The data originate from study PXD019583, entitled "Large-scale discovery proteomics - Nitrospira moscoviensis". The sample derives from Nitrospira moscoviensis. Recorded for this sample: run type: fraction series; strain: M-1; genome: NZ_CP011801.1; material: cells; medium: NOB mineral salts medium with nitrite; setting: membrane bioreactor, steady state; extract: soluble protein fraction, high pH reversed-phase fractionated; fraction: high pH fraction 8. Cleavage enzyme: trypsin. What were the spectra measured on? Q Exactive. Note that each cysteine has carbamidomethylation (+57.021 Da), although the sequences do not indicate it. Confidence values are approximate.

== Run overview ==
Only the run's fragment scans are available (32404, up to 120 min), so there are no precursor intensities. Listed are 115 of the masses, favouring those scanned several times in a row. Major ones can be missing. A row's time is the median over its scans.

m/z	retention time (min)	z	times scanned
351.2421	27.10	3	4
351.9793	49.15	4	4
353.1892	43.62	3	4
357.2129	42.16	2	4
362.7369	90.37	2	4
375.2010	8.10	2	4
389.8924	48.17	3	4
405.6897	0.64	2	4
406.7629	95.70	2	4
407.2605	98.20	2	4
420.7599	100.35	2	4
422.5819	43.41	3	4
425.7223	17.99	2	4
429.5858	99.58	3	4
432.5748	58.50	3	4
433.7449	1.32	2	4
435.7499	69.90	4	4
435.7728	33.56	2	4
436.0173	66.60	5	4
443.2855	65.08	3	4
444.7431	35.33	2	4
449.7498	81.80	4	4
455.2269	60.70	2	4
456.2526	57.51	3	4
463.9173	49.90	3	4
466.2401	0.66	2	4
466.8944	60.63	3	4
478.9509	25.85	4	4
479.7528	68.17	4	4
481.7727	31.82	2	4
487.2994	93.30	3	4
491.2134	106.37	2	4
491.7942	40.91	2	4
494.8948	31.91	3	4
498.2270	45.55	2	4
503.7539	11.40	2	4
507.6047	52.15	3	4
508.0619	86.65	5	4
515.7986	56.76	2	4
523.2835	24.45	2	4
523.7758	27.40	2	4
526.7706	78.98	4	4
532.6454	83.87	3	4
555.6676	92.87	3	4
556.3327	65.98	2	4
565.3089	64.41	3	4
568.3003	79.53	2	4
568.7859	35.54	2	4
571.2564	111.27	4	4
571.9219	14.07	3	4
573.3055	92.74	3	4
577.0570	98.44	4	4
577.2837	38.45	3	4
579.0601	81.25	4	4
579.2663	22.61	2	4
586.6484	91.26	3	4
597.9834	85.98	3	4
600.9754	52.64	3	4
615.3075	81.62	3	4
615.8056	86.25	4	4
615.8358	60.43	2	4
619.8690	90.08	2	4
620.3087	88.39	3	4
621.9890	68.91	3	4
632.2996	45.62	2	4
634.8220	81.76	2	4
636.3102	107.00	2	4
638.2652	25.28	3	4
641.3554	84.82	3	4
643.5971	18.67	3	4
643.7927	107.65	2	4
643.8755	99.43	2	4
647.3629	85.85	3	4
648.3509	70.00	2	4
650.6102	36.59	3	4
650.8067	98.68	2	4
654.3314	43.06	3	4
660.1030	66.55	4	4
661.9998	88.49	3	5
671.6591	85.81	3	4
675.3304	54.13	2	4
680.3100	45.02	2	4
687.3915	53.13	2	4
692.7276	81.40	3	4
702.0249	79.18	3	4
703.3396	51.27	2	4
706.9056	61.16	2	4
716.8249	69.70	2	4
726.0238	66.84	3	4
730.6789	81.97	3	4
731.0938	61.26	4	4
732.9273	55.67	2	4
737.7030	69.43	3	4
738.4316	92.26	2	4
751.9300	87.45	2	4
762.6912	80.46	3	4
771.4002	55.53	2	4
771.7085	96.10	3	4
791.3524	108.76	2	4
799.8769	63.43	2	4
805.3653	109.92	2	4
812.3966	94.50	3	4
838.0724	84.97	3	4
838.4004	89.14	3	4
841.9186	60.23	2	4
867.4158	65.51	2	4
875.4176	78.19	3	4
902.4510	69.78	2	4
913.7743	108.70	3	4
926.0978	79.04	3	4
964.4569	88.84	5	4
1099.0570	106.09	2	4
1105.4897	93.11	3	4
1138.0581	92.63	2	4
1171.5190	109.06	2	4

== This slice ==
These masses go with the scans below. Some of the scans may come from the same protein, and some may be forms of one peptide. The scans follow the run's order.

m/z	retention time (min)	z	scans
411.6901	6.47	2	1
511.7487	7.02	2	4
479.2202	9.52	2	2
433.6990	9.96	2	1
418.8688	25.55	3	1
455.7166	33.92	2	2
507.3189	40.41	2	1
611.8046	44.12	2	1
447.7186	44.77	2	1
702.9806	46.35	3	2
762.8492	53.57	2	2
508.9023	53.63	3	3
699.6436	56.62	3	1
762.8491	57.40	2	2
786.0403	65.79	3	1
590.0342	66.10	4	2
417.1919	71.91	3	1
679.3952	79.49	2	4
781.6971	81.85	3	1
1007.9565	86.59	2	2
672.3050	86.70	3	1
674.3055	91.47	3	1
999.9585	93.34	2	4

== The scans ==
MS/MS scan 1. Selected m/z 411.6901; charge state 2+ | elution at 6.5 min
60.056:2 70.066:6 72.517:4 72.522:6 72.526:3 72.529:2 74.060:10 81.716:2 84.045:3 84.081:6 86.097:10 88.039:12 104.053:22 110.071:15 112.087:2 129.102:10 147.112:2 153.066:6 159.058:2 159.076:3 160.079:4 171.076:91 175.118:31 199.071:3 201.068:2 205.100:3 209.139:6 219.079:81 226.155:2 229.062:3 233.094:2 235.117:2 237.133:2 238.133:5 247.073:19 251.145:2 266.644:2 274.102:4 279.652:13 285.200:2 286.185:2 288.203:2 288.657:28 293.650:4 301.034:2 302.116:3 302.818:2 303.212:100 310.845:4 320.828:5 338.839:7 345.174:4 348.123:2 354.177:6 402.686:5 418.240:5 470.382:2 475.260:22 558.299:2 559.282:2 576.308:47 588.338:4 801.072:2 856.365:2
Peak labels:
ion	m/z
y2	303.212
a2	219.079
y5	576.308
y1	175.118
y5++	288.657
y4	475.260
immonium M	104.053
b2	247.073
y5-H2O++	279.652
a1	88.039
immonium T	74.060
immonium K-NH3	84.081
y6++	354.177
y3	418.240
parent-H2O++	402.686
y4++	238.133
y6-H2O++	345.174
internal TGD	274.102
internal MT-CO	205.100
internal TG	159.076
b2-H2O	229.062
y2-NH3	286.185
internal MT	233.094
y5-H2O	558.299
b3	348.123
y2-H2O	285.200
y5-NH3	559.282
immonium R-NH3	112.087
ID: DMTGDKR - 99%
Protein: Putative Nitrite oxidoreductase, alpha subunit (NITMOv2_4538, A0A0K2GJY5)

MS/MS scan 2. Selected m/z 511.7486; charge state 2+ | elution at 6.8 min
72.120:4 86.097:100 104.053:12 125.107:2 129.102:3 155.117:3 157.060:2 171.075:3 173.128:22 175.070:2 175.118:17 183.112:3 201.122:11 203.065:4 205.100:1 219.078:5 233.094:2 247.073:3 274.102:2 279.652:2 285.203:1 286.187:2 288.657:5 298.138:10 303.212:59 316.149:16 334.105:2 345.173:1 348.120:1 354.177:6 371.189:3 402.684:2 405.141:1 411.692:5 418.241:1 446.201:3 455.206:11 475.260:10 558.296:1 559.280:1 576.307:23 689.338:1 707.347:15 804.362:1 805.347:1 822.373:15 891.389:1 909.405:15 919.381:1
Against scan 1, this peptide measures about 200.12 Da heavier. The peaks in common include scan 1's y1, y2, y3, y4, y5, y5++ and y6++.
Peak labels:
ion	m/z
immonium L/I	86.097
y2	303.212
y5	576.307
a2	173.128
y1	175.118
b3	316.149
y6	707.347
y7	822.373
y8	909.405
immonium M	104.053
b2	201.122
y8++	455.206
b3-H2O	298.138
y4	475.260
y6++	354.177
y7++	411.692
y5++	288.657
internal DM-CO	219.078
internal SD	203.065
y8-H2O++	446.201
b2-H2O	183.112
internal DM	247.073
y2-NH3	286.187
internal SD-CO	175.070
internal TGD	274.102
y7-H2O++	402.684
internal MT	233.094
internal SDM	334.105
y5-H2O++	279.652
y3	418.241
y8-H2O	891.389
y7-NH3	805.347
y6-H2O++	345.173
internal DMT	348.120
y5-H2O	558.296
y6-H2O	689.338
y7-H2O	804.362
internal DMTG	405.141
y2-H2O	285.203
internal MT-CO	205.100
y5-NH3	559.280
ID: LSDMTGDKR - 99%
Protein: Putative Nitrite oxidoreductase, alpha subunit (NITMOv2_4538, A0A0K2GJY5)

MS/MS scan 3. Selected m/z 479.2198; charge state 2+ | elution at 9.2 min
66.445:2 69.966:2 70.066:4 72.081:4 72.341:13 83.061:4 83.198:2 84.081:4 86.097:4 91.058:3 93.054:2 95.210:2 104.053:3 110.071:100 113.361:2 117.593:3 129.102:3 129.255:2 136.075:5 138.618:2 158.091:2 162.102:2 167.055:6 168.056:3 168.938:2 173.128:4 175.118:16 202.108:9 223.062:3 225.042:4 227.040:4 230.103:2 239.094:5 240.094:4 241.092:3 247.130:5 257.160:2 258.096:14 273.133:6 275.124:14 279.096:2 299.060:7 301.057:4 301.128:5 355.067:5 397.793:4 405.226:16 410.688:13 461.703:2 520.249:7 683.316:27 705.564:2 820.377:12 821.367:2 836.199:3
Peak labels:
ion	m/z
immonium H	110.071
y5	683.316
y3	405.226
y1	175.118
b2	275.124
y6++	410.688
y6	820.377
y4	520.249
internal HY-CO	273.133
immonium Y	136.075
a2	247.130
internal HY	301.128
immonium V	72.081
immonium M	104.053
y2-NH3	257.160
internal YD	279.096
y1-NH3	158.091
ID: HHYDMVR - 99%
Protein: Putative Nitrite oxidoreductase, alpha subunit (NITMOv2_4538, A0A0K2GJY5)

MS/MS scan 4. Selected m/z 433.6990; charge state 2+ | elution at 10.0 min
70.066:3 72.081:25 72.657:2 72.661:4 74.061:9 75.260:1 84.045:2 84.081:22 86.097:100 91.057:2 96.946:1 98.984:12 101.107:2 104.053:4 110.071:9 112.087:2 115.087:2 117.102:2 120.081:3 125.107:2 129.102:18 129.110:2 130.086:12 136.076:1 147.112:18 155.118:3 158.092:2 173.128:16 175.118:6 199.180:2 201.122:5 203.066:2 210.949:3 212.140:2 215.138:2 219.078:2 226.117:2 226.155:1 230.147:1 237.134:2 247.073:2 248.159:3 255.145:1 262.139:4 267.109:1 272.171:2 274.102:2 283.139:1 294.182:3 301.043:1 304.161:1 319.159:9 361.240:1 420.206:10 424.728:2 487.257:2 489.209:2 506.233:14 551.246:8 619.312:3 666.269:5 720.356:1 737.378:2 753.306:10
Relative to scan 2, the neutral mass is about 156.10 Da lighter. Shared peaks include that scan's b2. Shifted by that mass: scan 2's y2 to 147.112 (y1 here), y3 to 262.139 (y2 here), y4 to 319.159 (y3 here), y5 to 420.206 (y4 here), y6 to 551.246 (y5 here).
Peak labels:
ion	m/z
immonium L/I	86.097
immonium K-NH3	84.081
y1	147.112
y1-H2O	129.102
a2	173.128
y1-NH3	130.086
y7	753.306
y4	420.206
y3	319.159
immonium T	74.061
y5	551.246
y6	666.269
b2	201.122
immonium M	104.053
y2	262.139
internal TGD	274.102
internal DM	247.073
internal SD	203.066
immonium K	101.107
internal DM-CO	219.078
ID: LSDMTGDK - 99%
Protein: Putative Nitrite oxidoreductase, alpha subunit (NITMOv2_4538, A0A0K2GJY5)

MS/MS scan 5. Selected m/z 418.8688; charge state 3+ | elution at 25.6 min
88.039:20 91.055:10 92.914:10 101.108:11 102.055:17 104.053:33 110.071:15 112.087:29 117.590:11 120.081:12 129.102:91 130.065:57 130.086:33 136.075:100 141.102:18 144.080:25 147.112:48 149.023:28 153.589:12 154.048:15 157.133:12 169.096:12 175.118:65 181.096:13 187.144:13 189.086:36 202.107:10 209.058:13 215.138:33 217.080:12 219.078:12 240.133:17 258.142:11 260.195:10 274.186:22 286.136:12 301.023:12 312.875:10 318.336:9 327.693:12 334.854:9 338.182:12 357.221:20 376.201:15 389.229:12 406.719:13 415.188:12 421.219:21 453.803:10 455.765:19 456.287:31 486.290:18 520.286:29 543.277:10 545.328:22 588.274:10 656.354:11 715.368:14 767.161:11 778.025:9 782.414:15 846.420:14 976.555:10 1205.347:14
Peak labels:
ion	m/z
y1	175.118
a2	189.086
immonium M	104.053
y4-CH4SO	456.287
immonium R-NH3	112.087
y4	520.286
y2	274.186
y3	421.219
y3-CH4SO	357.221
immonium E	102.055
y7-CH4SO	846.420
b2	217.080
immonium K	101.108
b5	588.274
ID: SEKGWM[Oxidation]VM[Oxidation]VR - 99%
Protein: Putative Nitrite oxidoreductase, alpha subunit (NITMOv2_4538, A0A0K2GJY5)

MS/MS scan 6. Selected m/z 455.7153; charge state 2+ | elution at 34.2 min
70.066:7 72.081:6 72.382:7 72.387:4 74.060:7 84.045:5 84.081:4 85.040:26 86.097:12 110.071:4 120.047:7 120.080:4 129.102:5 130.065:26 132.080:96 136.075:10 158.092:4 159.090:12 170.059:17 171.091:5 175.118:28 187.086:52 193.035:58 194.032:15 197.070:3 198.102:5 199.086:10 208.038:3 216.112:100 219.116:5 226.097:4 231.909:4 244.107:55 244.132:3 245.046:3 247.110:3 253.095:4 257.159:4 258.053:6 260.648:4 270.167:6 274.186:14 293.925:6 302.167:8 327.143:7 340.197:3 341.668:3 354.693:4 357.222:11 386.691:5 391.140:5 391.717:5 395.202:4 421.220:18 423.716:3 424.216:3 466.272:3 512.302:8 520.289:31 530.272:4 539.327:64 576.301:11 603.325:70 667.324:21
Relative to scan 5, this peptide measures about 344.17 Da lighter. Shared peaks include scan 5's y1, y2, y3 and y4. Shifted by that mass: scan 5's b5 to 244.107 (b2 here).
Peak labels:
ion	m/z
a2	216.112
y5-CH4SO	603.325
b2	244.107
y4	520.289
y1	175.118
y5	667.324
y3	421.220
y2	274.186
immonium W	159.090
y3-CH4SO	357.222
b3-CH4SO	327.143
immonium V	72.081
b3	391.140
y1-NH3	158.092
b2-H2O	226.097
y2-NH3	257.159
y4++	260.648
parent-CH4SO++	423.716
ID: GWM[Oxidation]VM[Oxidation]VR - 99%
Protein: Putative Nitrite oxidoreductase, alpha subunit (NITMOv2_4538, A0A0K2GJY5)

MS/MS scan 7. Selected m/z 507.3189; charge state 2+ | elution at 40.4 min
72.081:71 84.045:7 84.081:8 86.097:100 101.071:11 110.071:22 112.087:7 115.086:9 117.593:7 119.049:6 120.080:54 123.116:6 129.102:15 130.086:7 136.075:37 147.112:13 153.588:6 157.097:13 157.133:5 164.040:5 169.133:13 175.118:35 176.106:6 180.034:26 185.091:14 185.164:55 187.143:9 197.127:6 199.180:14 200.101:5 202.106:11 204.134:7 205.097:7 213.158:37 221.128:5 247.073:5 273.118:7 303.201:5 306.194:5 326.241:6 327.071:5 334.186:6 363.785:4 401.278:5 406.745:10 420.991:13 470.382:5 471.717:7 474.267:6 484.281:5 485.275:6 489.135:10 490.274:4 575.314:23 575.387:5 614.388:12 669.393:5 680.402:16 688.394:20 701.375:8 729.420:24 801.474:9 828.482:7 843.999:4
Peak labels:
ion	m/z
immonium L/I	86.097
immonium V	72.081
a2	185.164
b2	213.158
y6	575.314
y7	688.394
y1-H2O	129.102
y1	147.112
y8	801.474
immonium K-NH3	84.081
y2	204.134
internal TGN	273.118
y1-NH3	130.086
y5	474.267
b3	326.241
y3	303.201
ID: VLIITGNVGK - 99%
Protein: Putative Nitrite oxidoreductase, alpha subunit (NITMOv2_4538, A0A0K2GJY5)

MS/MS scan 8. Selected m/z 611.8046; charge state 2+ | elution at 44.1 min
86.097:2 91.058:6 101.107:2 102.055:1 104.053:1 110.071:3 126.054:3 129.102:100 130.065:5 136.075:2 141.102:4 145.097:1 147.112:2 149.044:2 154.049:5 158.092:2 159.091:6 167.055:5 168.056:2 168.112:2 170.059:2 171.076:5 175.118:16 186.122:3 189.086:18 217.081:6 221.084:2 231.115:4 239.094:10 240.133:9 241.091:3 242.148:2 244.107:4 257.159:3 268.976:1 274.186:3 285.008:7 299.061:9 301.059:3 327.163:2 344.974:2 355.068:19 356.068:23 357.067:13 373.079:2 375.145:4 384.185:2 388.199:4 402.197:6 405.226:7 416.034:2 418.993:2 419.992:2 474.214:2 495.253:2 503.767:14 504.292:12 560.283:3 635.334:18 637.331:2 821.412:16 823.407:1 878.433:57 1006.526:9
Compared with scan 5, this peptide measures about 31.99 Da lighter. Recurring here: scan 5's b2, y1 and y2.
Peak labels:
ion	m/z
y7	878.433
a2	189.086
y5	635.334
y1	175.118
y6	821.412
y8++	503.767
y4	504.292
y8	1006.526
y3	405.226
immonium W	159.091
b2	217.081
b4	402.197
y3-NH3	388.199
internal GW	244.107
internal GWM	375.145
internal MV	231.115
y2-NH3	257.159
y2	274.186
internal KG	186.122
internal GWMV	474.214
immonium K	101.107
y8-NH3++	495.253
b3-H2O	327.163
b4-H2O	384.185
y1-NH3	158.092
immonium E	102.055
immonium M	104.053
ID: SEKGWMVMVR - 99%
Protein: Putative Nitrite oxidoreductase, alpha subunit (NITMOv2_4538, A0A0K2GJY5)

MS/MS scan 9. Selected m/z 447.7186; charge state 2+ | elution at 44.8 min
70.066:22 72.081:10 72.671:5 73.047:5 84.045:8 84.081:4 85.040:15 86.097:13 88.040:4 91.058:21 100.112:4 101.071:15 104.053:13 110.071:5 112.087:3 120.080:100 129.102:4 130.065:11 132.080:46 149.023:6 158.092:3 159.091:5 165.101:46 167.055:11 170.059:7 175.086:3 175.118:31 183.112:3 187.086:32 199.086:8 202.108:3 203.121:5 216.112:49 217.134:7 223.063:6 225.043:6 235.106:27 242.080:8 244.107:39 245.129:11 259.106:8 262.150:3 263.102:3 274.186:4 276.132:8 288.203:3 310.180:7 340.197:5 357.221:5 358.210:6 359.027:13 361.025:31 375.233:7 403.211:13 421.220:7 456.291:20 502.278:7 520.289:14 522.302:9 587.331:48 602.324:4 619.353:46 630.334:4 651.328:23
Compared with scan 6, this peptide measures about 15.99 Da lighter. Shared peaks include that scan's b2, y1, y2, y3 and y4. Moved by the same mass: that scan's y5 to 651.328.
Peak labels:
ion	m/z
a2	216.112
y5-CH4SO	587.331
b2	244.107
y1	175.118
y5	651.328
y4-CH4SO	456.291
y4	520.289
immonium M	104.053
y3-H2O	403.211
immonium V	72.081
y3	421.220
y4-H2O	502.278
y3-CH4SO	357.221
immonium W	159.091
y2	274.186
y1-NH3	158.092
immonium R-NH3	112.087
ID: GWMVM[Oxidation]VR - 99%
Protein: Putative Nitrite oxidoreductase, alpha subunit (NITMOv2_4538, A0A0K2GJY5)

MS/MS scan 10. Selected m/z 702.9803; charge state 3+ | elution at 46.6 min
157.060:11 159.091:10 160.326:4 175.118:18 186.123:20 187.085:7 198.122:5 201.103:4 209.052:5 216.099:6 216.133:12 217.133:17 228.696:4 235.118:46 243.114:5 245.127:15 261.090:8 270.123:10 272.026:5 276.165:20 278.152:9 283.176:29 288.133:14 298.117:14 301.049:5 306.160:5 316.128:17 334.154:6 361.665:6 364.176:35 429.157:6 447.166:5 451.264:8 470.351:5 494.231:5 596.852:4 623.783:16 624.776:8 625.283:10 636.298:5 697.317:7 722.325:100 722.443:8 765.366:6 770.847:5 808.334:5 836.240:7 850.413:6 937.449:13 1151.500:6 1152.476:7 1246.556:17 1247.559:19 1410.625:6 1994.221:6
Peak labels:
ion	m/z
y5	722.325
b2	235.118
b3-H2O	364.176
y2	276.165
y1	175.118
internal WE	316.128
internal PF-CO	217.133
internal PF	245.127
internal WE-H2O	298.117
internal WE-CO	288.133
y7	937.449
internal SK	216.133
immonium W	159.091
b9-H2O	1152.476
y6	850.413
y5++	361.665
internal TN	216.099
internal FW	334.154
y11	1410.625
internal SK-H2O	198.122
internal PMW[Dioxidation]	447.166
y3	494.231
internal FW-CO	306.160
b6-H2O	808.334
ID: HPFWEETNESKPMW[Dioxidation]TR - 90%
Protein: Putative Nitrite oxidoreductase, alpha subunit (NITMOv2_4538, A0A0K2GJY5)

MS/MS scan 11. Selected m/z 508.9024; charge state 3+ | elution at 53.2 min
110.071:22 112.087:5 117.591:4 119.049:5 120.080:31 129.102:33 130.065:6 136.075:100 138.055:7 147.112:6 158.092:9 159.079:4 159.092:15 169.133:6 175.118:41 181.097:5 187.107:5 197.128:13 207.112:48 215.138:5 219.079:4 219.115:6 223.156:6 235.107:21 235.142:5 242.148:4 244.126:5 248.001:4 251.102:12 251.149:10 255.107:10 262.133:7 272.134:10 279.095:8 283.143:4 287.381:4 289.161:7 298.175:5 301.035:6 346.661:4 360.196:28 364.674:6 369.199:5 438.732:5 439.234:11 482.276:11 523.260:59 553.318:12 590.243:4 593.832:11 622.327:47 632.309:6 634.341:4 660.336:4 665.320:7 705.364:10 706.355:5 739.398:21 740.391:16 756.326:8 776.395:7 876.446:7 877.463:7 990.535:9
Peak labels:
ion	m/z
immonium Y	136.075
y4	523.260
internal YA-CO	207.112
y5	622.327
y1	175.118
immonium F	120.080
y3	360.196
internal YA	235.107
internal DY-CO	251.102
y6-CH4SO	705.364
y2-NH3	272.134
y1-NH3	158.092
internal DY	279.095
y2	289.161
y4++	262.133
internal KD	244.126
immonium R-NH3	112.087
internal AM[Oxidation]	219.079
ID: MKDYFAM[Oxidation]VYANR - 90% or M[Oxidation]KDYFAMVYANR - 5%
Localization is not certain.
Protein: Putative Nitrite oxidoreductase, alpha subunit (NITMOv2_4538, A0A0K2GJY5)

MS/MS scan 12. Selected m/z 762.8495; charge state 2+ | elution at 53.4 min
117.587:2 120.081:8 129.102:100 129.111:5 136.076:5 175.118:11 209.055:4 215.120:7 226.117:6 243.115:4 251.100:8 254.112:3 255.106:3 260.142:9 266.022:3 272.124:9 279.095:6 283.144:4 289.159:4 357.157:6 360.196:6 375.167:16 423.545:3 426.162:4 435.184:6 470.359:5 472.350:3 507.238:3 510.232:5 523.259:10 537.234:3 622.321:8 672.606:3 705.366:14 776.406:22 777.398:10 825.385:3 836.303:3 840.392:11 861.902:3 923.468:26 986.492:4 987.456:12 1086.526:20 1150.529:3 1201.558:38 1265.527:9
The same neutral mass as scan 11, at another charge and at about the same time. Recurring here: scan 11's y1, y2, y3, y4 and y5.
Peak labels:
ion	m/z
y10-CH4SO	1201.558
y8-CH4SO	923.468
y9-CH4SO	1086.526
b3	375.167
y6-CH4SO	705.366
y8	987.456
y7	840.392
y1	175.118
y4	523.259
b2	260.142
y5	622.321
immonium F	120.081
b3-H2O	357.157
y3	360.196
immonium Y	136.076
immonium R	129.111
internal DYF	426.162
b2-NH3	243.115
y2	289.159
y9	1150.529
ID: MKDYFAM[Oxidation]VYANR - 99%
Protein: Putative Nitrite oxidoreductase, alpha subunit (NITMOv2_4538, A0A0K2GJY5)

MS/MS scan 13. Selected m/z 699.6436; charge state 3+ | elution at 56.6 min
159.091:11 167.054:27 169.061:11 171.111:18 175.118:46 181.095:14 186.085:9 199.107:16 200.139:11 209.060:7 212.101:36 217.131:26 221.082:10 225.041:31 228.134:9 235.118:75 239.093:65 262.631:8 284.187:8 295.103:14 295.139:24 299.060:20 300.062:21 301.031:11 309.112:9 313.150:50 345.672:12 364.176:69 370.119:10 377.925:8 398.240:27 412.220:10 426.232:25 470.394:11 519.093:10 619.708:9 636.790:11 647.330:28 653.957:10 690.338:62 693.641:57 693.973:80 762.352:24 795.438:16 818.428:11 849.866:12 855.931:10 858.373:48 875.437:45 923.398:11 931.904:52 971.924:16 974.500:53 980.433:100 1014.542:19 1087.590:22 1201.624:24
Peak labels:
ion	m/z
y15++	980.433
parent-NH3+++	693.973
b2	235.118
b3-H2O	364.176
y5	690.338
parent-H2O+++	693.641
y14++	931.904
y13++	858.373
y1	175.118
y15-NH3++	971.924
y13-NH3++	849.866
y5++	345.672
y6	818.428
immonium W	159.091
y14-NH3++	923.398
y15+++	653.957
ID: HPFWEETNESKPMWTR plus a sodium ion in place of a proton (+21.982 Da), site not determined - 40%
Protein: Putative Nitrite oxidoreductase, alpha subunit (NITMOv2_4538, A0A0K2GJY5), if the peptide is right

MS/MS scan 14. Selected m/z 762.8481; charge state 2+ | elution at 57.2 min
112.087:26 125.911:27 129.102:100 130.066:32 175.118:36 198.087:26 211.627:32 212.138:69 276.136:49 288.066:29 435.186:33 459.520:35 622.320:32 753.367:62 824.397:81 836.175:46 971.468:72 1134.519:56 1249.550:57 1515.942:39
Peak labels:
ion	m/z
y7	824.397
y8	971.468
b2-CH4SO	212.138
y6	753.367
y10	1249.550
y9	1134.519
b2	276.136
y1	175.118
y5	622.320
ID: M[Oxidation]KDYFAMVYANR - 99%
Protein: Putative Nitrite oxidoreductase, alpha subunit (NITMOv2_4538, A0A0K2GJY5)

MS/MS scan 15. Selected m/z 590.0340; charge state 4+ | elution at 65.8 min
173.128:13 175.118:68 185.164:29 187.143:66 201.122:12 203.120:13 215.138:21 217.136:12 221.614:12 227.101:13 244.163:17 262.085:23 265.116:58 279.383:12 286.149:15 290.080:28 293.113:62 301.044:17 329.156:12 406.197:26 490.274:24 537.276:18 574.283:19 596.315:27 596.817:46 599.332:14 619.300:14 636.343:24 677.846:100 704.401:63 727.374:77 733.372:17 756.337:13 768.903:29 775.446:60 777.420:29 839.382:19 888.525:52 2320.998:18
Peak labels:
ion	m/z
y11++	677.846
y12++	727.374
y1	175.118
y10++ iso1	596.817
y10++	596.315
y5	636.343
y4	537.276
y2-NH3	286.149
b6	756.337
ID: MKDYFAM[Oxidation]VYANRVDVYAQR picked at isotope +1 - 90%
Protein: Putative Nitrite oxidoreductase, alpha subunit (NITMOv2_4538, A0A0K2GJY5)

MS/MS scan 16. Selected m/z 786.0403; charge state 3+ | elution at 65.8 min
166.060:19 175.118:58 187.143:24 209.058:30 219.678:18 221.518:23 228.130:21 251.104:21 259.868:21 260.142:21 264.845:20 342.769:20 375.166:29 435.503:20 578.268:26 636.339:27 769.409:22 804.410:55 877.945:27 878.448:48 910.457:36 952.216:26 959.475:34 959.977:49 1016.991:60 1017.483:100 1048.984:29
Relative to scan 12, the neutral mass is about 831.41 Da heavier. The peaks in common include scan 12's b2, b3 and y1.
Peak labels:
ion	m/z
y17-CH4SO++	1016.991
y1	175.118
y17++	1048.984
b3	375.166
y5	636.339
b2	260.142
ID: MKDYFAM[Oxidation]VYANRVDVYAQR - 60%
Protein: Putative Nitrite oxidoreductase, alpha subunit (NITMOv2_4538, A0A0K2GJY5), if the peptide is right

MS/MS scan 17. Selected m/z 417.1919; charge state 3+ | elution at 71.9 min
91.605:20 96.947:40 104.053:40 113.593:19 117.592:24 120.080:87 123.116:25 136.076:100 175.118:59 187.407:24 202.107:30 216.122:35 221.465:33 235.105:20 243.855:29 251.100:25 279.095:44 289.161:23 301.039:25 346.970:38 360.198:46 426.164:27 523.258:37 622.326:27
Compared with scan 12, this peptide measures about 275.13 Da lighter. The peaks in common include scan 12's y1, y2, y3, y4 and y5.
Peak labels:
ion	m/z
immonium Y	136.076
immonium F	120.080
y1	175.118
y3	360.198
b2	279.095
immonium M	104.053
y4	523.258
y5	622.326
b3	426.164
a2	251.100
y2	289.161
internal YA	235.105
ID: DYFAMVYANR - 99%
Protein: Putative Nitrite oxidoreductase, alpha subunit (NITMOv2_4538, A0A0K2GJY5)

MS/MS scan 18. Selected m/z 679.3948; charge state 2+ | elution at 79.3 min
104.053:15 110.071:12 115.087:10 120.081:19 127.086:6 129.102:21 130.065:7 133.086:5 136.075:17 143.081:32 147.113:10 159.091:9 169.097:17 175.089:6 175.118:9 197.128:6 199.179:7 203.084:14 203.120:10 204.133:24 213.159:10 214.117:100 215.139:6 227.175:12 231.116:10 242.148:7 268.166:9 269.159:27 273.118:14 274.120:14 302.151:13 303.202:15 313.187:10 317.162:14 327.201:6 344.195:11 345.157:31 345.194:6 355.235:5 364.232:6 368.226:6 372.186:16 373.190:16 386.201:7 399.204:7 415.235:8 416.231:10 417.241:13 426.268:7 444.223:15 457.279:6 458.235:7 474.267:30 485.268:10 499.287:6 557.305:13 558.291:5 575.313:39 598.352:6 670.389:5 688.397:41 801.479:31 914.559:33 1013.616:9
Against scan 7, the neutral mass is about 344.15 Da heavier. The peaks in common include scan 7's y1, y2, y3, y5, y6, y7 and y8. Moved by the same mass: scan 7's b2 to 557.305 (b6 here), b3 to 670.389 (b7 here).
Peak labels:
ion	m/z
b3	214.117
y7	688.397
y6	575.313
y9	914.559
b2	143.081
y8	801.479
b4	345.157
y5	474.267
y2	204.133
y1-H2O	129.102
internal AAMV	373.190
internal TGNV	372.186
y3	303.202
immonium M	104.053
b5	444.223
a4	317.162
internal AAM	274.120
internal TGN	273.118
internal AM	203.084
internal AMV	302.151
b6	557.305
y4	417.241
internal LI	227.175
internal MV-CO	203.120
a2	115.087
a5	416.231
y1	147.113
internal VL	213.159
internal MV	231.116
y10	1013.616
internal AMVL	415.235
internal LI-CO	199.179
internal ITGN	386.201
internal IT	215.139
internal IT-H2O	197.128
internal AM-CO	175.089
internal MVLI	457.279
y6-NH3	558.291
b7	670.389
ID: AAAMVLIITGNVGK - 99%
Protein: Putative Nitrite oxidoreductase, alpha subunit (NITMOv2_4538, A0A0K2GJY5)

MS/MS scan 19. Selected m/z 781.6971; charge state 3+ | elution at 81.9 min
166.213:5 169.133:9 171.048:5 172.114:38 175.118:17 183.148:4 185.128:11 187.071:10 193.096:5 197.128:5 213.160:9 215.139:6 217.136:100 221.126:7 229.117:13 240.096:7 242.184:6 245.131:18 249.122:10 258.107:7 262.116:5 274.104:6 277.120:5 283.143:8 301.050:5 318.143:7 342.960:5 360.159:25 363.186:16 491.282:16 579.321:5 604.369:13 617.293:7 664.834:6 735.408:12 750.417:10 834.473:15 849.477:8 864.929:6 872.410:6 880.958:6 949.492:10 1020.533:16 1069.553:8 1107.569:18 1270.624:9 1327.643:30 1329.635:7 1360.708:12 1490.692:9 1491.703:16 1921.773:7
Peak labels:
ion	m/z
a2	217.136
y12	1327.643
b3	360.159
y10	1107.569
b2	245.131
y3	363.186
y4	491.282
y9	1020.533
y7	834.473
internal LD	229.117
y5	604.369
y6	735.408
y8	949.492
internal DA	187.071
internal TF	249.122
y11	1270.624
y13	1490.692
internal TF-CO	221.126
internal LK	242.184
internal DAS	274.104
ID: MLDASSTFYGYSADVMLKSEK - 99%
Protein: Putative Nitrite oxidoreductase, alpha subunit (NITMOv2_4538, A0A0K2GJY5)

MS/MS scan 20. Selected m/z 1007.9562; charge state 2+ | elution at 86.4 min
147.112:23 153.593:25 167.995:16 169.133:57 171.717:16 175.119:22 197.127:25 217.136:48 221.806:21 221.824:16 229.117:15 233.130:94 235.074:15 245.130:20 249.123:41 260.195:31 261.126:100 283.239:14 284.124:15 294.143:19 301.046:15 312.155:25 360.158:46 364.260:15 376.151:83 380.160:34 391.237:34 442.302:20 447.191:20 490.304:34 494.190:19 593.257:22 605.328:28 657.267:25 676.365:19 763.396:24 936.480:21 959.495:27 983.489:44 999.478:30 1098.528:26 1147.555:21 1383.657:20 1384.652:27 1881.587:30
Peak labels:
ion	m/z
b2	261.126
a2	233.130
b3	376.151
y9	983.489
y3	391.237
y4	490.304
y2	260.195
y5	605.328
b2-CH4SO	197.127
b3-CH4SO	312.155
y7	763.396
y1	147.112
b4	447.191
y6	676.365
ID: M[Oxidation]LDASSTFYGYSADVMLK - 99%
Protein: Putative Nitrite oxidoreductase, alpha subunit (NITMOv2_4538, A0A0K2GJY5)

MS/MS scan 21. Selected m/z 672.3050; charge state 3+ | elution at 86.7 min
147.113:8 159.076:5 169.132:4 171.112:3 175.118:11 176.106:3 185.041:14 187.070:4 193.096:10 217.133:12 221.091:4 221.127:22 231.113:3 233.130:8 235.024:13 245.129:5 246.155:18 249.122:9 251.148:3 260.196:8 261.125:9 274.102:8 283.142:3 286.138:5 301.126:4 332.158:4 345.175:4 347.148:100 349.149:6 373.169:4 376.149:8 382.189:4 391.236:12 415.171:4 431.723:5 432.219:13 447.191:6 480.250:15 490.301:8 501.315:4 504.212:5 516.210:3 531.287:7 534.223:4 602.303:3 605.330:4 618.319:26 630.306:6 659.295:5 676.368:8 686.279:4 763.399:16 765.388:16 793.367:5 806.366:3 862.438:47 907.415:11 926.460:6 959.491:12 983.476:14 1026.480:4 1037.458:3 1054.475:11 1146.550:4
Same neutral mass as scan 20, in a different charge state and at about the same time. Shared peaks include scan 20's y1, y2, y3, y4, y5, y6, y7 and y9.
Peak labels:
ion	m/z
y7	763.399
y9	983.476
y3	391.236
b2	261.125
y2	260.196
y1	147.113
a2	233.130
y4	490.301
b3	376.149
internal DAS	274.102
y6	676.368
b4	447.191
y8	926.460
internal ADV	286.138
y5	605.330
b5	534.223
internal SADV	373.169
y10	1146.550
b5-H2O	516.210
ID: M[Oxidation]LDASSTFYGYSADVMLK - 99%
Protein: Putative Nitrite oxidoreductase, alpha subunit (NITMOv2_4538, A0A0K2GJY5)

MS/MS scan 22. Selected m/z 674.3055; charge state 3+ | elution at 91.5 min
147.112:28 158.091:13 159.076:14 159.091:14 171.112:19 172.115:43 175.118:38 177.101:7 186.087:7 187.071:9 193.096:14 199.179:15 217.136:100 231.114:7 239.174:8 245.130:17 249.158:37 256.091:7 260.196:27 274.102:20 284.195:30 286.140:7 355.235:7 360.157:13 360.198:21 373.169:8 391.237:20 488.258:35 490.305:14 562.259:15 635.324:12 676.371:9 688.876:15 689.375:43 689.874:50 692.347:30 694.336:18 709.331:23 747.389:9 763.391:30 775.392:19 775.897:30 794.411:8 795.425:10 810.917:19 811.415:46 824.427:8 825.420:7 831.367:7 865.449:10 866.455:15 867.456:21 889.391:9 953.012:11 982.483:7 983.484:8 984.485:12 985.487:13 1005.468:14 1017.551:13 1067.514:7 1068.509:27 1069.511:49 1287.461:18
Peak labels: no assignments
ID: unidentified

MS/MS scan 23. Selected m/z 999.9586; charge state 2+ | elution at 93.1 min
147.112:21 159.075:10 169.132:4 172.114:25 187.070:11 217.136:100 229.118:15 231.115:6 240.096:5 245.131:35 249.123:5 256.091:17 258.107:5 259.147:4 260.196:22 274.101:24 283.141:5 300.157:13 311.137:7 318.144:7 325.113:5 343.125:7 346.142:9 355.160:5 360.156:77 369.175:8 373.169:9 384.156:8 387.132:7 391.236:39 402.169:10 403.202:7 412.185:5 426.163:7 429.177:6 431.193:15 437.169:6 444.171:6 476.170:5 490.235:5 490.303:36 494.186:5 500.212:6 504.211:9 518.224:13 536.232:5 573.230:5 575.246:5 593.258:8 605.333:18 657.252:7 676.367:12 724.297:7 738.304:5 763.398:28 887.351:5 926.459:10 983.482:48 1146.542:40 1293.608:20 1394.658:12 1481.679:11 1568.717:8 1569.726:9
Relative to scan 21, the neutral mass is about 15.99 Da lighter. Recurring here: that scan's y3, y4, y5, y6, y7, y8, y9 and y10. Shifted by that mass: that scan's b2 to 245.131, b3 to 360.156, b4 to 431.193, b5 to 518.224.
Peak labels:
ion	m/z
a2	217.136
b3	360.156
y9	983.482
y10	1146.542
y3	391.236
y4	490.303
b2	245.131
y7	763.398
internal DAS	274.101
y2	260.196
y1	147.112
y11	1293.608
y5	605.333
internal DAS-H2O	256.091
b4	431.193
internal LD	229.118
b5	518.224
y12	1394.658
y6	676.367
y13	1481.679
internal DA	187.070
internal AS	159.075
y8	926.459
internal DVM	346.142
y14 iso1	1569.726
internal SADV	373.169
y14	1568.717
internal FY	311.137
a4	403.202
b5-H2O	500.212
internal VM	231.115
internal TF	249.123
internal FY-CO	283.141
internal TFY	412.185
ID: MLDASSTFYGYSADVMLK - 99%
Protein: Putative Nitrite oxidoreductase, alpha subunit (NITMOv2_4538, A0A0K2GJY5)

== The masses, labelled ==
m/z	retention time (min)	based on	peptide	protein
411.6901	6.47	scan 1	DMTGDKR	Putative Nitrite oxidoreductase, alpha subunit (A0A0K2GJY5)
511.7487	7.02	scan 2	LSDMTGDKR	Putative Nitrite oxidoreductase, alpha subunit (A0A0K2GJY5)
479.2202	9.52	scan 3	HHYDMVR	Putative Nitrite oxidoreductase, alpha subunit (A0A0K2GJY5)
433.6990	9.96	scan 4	LSDMTGDK	Putative Nitrite oxidoreductase, alpha subunit (A0A0K2GJY5)
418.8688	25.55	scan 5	SEKGWM[Oxidation]VM[Oxidation]VR	Putative Nitrite oxidoreductase, alpha subunit (A0A0K2GJY5)
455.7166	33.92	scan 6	GWM[Oxidation]VM[Oxidation]VR	Putative Nitrite oxidoreductase, alpha subunit (A0A0K2GJY5)
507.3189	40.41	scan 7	VLIITGNVGK	Putative Nitrite oxidoreductase, alpha subunit (A0A0K2GJY5)
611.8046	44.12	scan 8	SEKGWMVMVR	Putative Nitrite oxidoreductase, alpha subunit (A0A0K2GJY5)
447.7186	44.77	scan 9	GWMVM[Oxidation]VR	Putative Nitrite oxidoreductase, alpha subunit (A0A0K2GJY5)
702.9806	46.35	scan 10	HPFWEETNESKPMW[Dioxidation]TR	Putative Nitrite oxidoreductase, alpha subunit (A0A0K2GJY5)
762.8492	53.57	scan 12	MKDYFAM[Oxidation]VYANR	Putative Nitrite oxidoreductase, alpha subunit (A0A0K2GJY5)
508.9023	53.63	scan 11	MKDYFAM[Oxidation]VYANR (site uncertain)	Putative Nitrite oxidoreductase, alpha subunit (A0A0K2GJY5)
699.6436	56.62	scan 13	HPFWEETNESKPMWTR and a sodium ion in place of a proton (+21.982 Da), position not fixed by the fragments (only a guess)	Putative Nitrite oxidoreductase, alpha subunit (A0A0K2GJY5), if the peptide is right
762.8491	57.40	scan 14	M[Oxidation]KDYFAMVYANR	Putative Nitrite oxidoreductase, alpha subunit (A0A0K2GJY5)
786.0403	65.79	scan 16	MKDYFAM[Oxidation]VYANRVDVYAQR (uncertain)	Putative Nitrite oxidoreductase, alpha subunit (A0A0K2GJY5), if the peptide is right
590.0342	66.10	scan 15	MKDYFAM[Oxidation]VYANRVDVYAQR picked at isotope +1	Putative Nitrite oxidoreductase, alpha subunit (A0A0K2GJY5)
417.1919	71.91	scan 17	DYFAMVYANR	Putative Nitrite oxidoreductase, alpha subunit (A0A0K2GJY5)
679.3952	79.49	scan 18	AAAMVLIITGNVGK	Putative Nitrite oxidoreductase, alpha subunit (A0A0K2GJY5)
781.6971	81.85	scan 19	MLDASSTFYGYSADVMLKSEK	Putative Nitrite oxidoreductase, alpha subunit (A0A0K2GJY5)
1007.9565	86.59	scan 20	M[Oxidation]LDASSTFYGYSADVMLK	Putative Nitrite oxidoreductase, alpha subunit (A0A0K2GJY5)
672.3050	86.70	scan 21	M[Oxidation]LDASSTFYGYSADVMLK	Putative Nitrite oxidoreductase, alpha subunit (A0A0K2GJY5)
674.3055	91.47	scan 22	no label	-
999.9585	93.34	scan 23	MLDASSTFYGYSADVMLK	Putative Nitrite oxidoreductase, alpha subunit (A0A0K2GJY5)

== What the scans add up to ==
- Scans 1, 2, 3, 4, 5, 6, 7, 8, 9, 10, 11, 12, 14, 15, 17, 18, 19, 20, 21 and 23: 14 peptides of Putative Nitrite oxidoreductase, alpha subunit (NITMOv2_4538, A0A0K2GJY5). These scans cover residues 542-555, 663-669, 745-800 and 805-820 of its 1145 residues. Scans 13 and 16 may belong here too.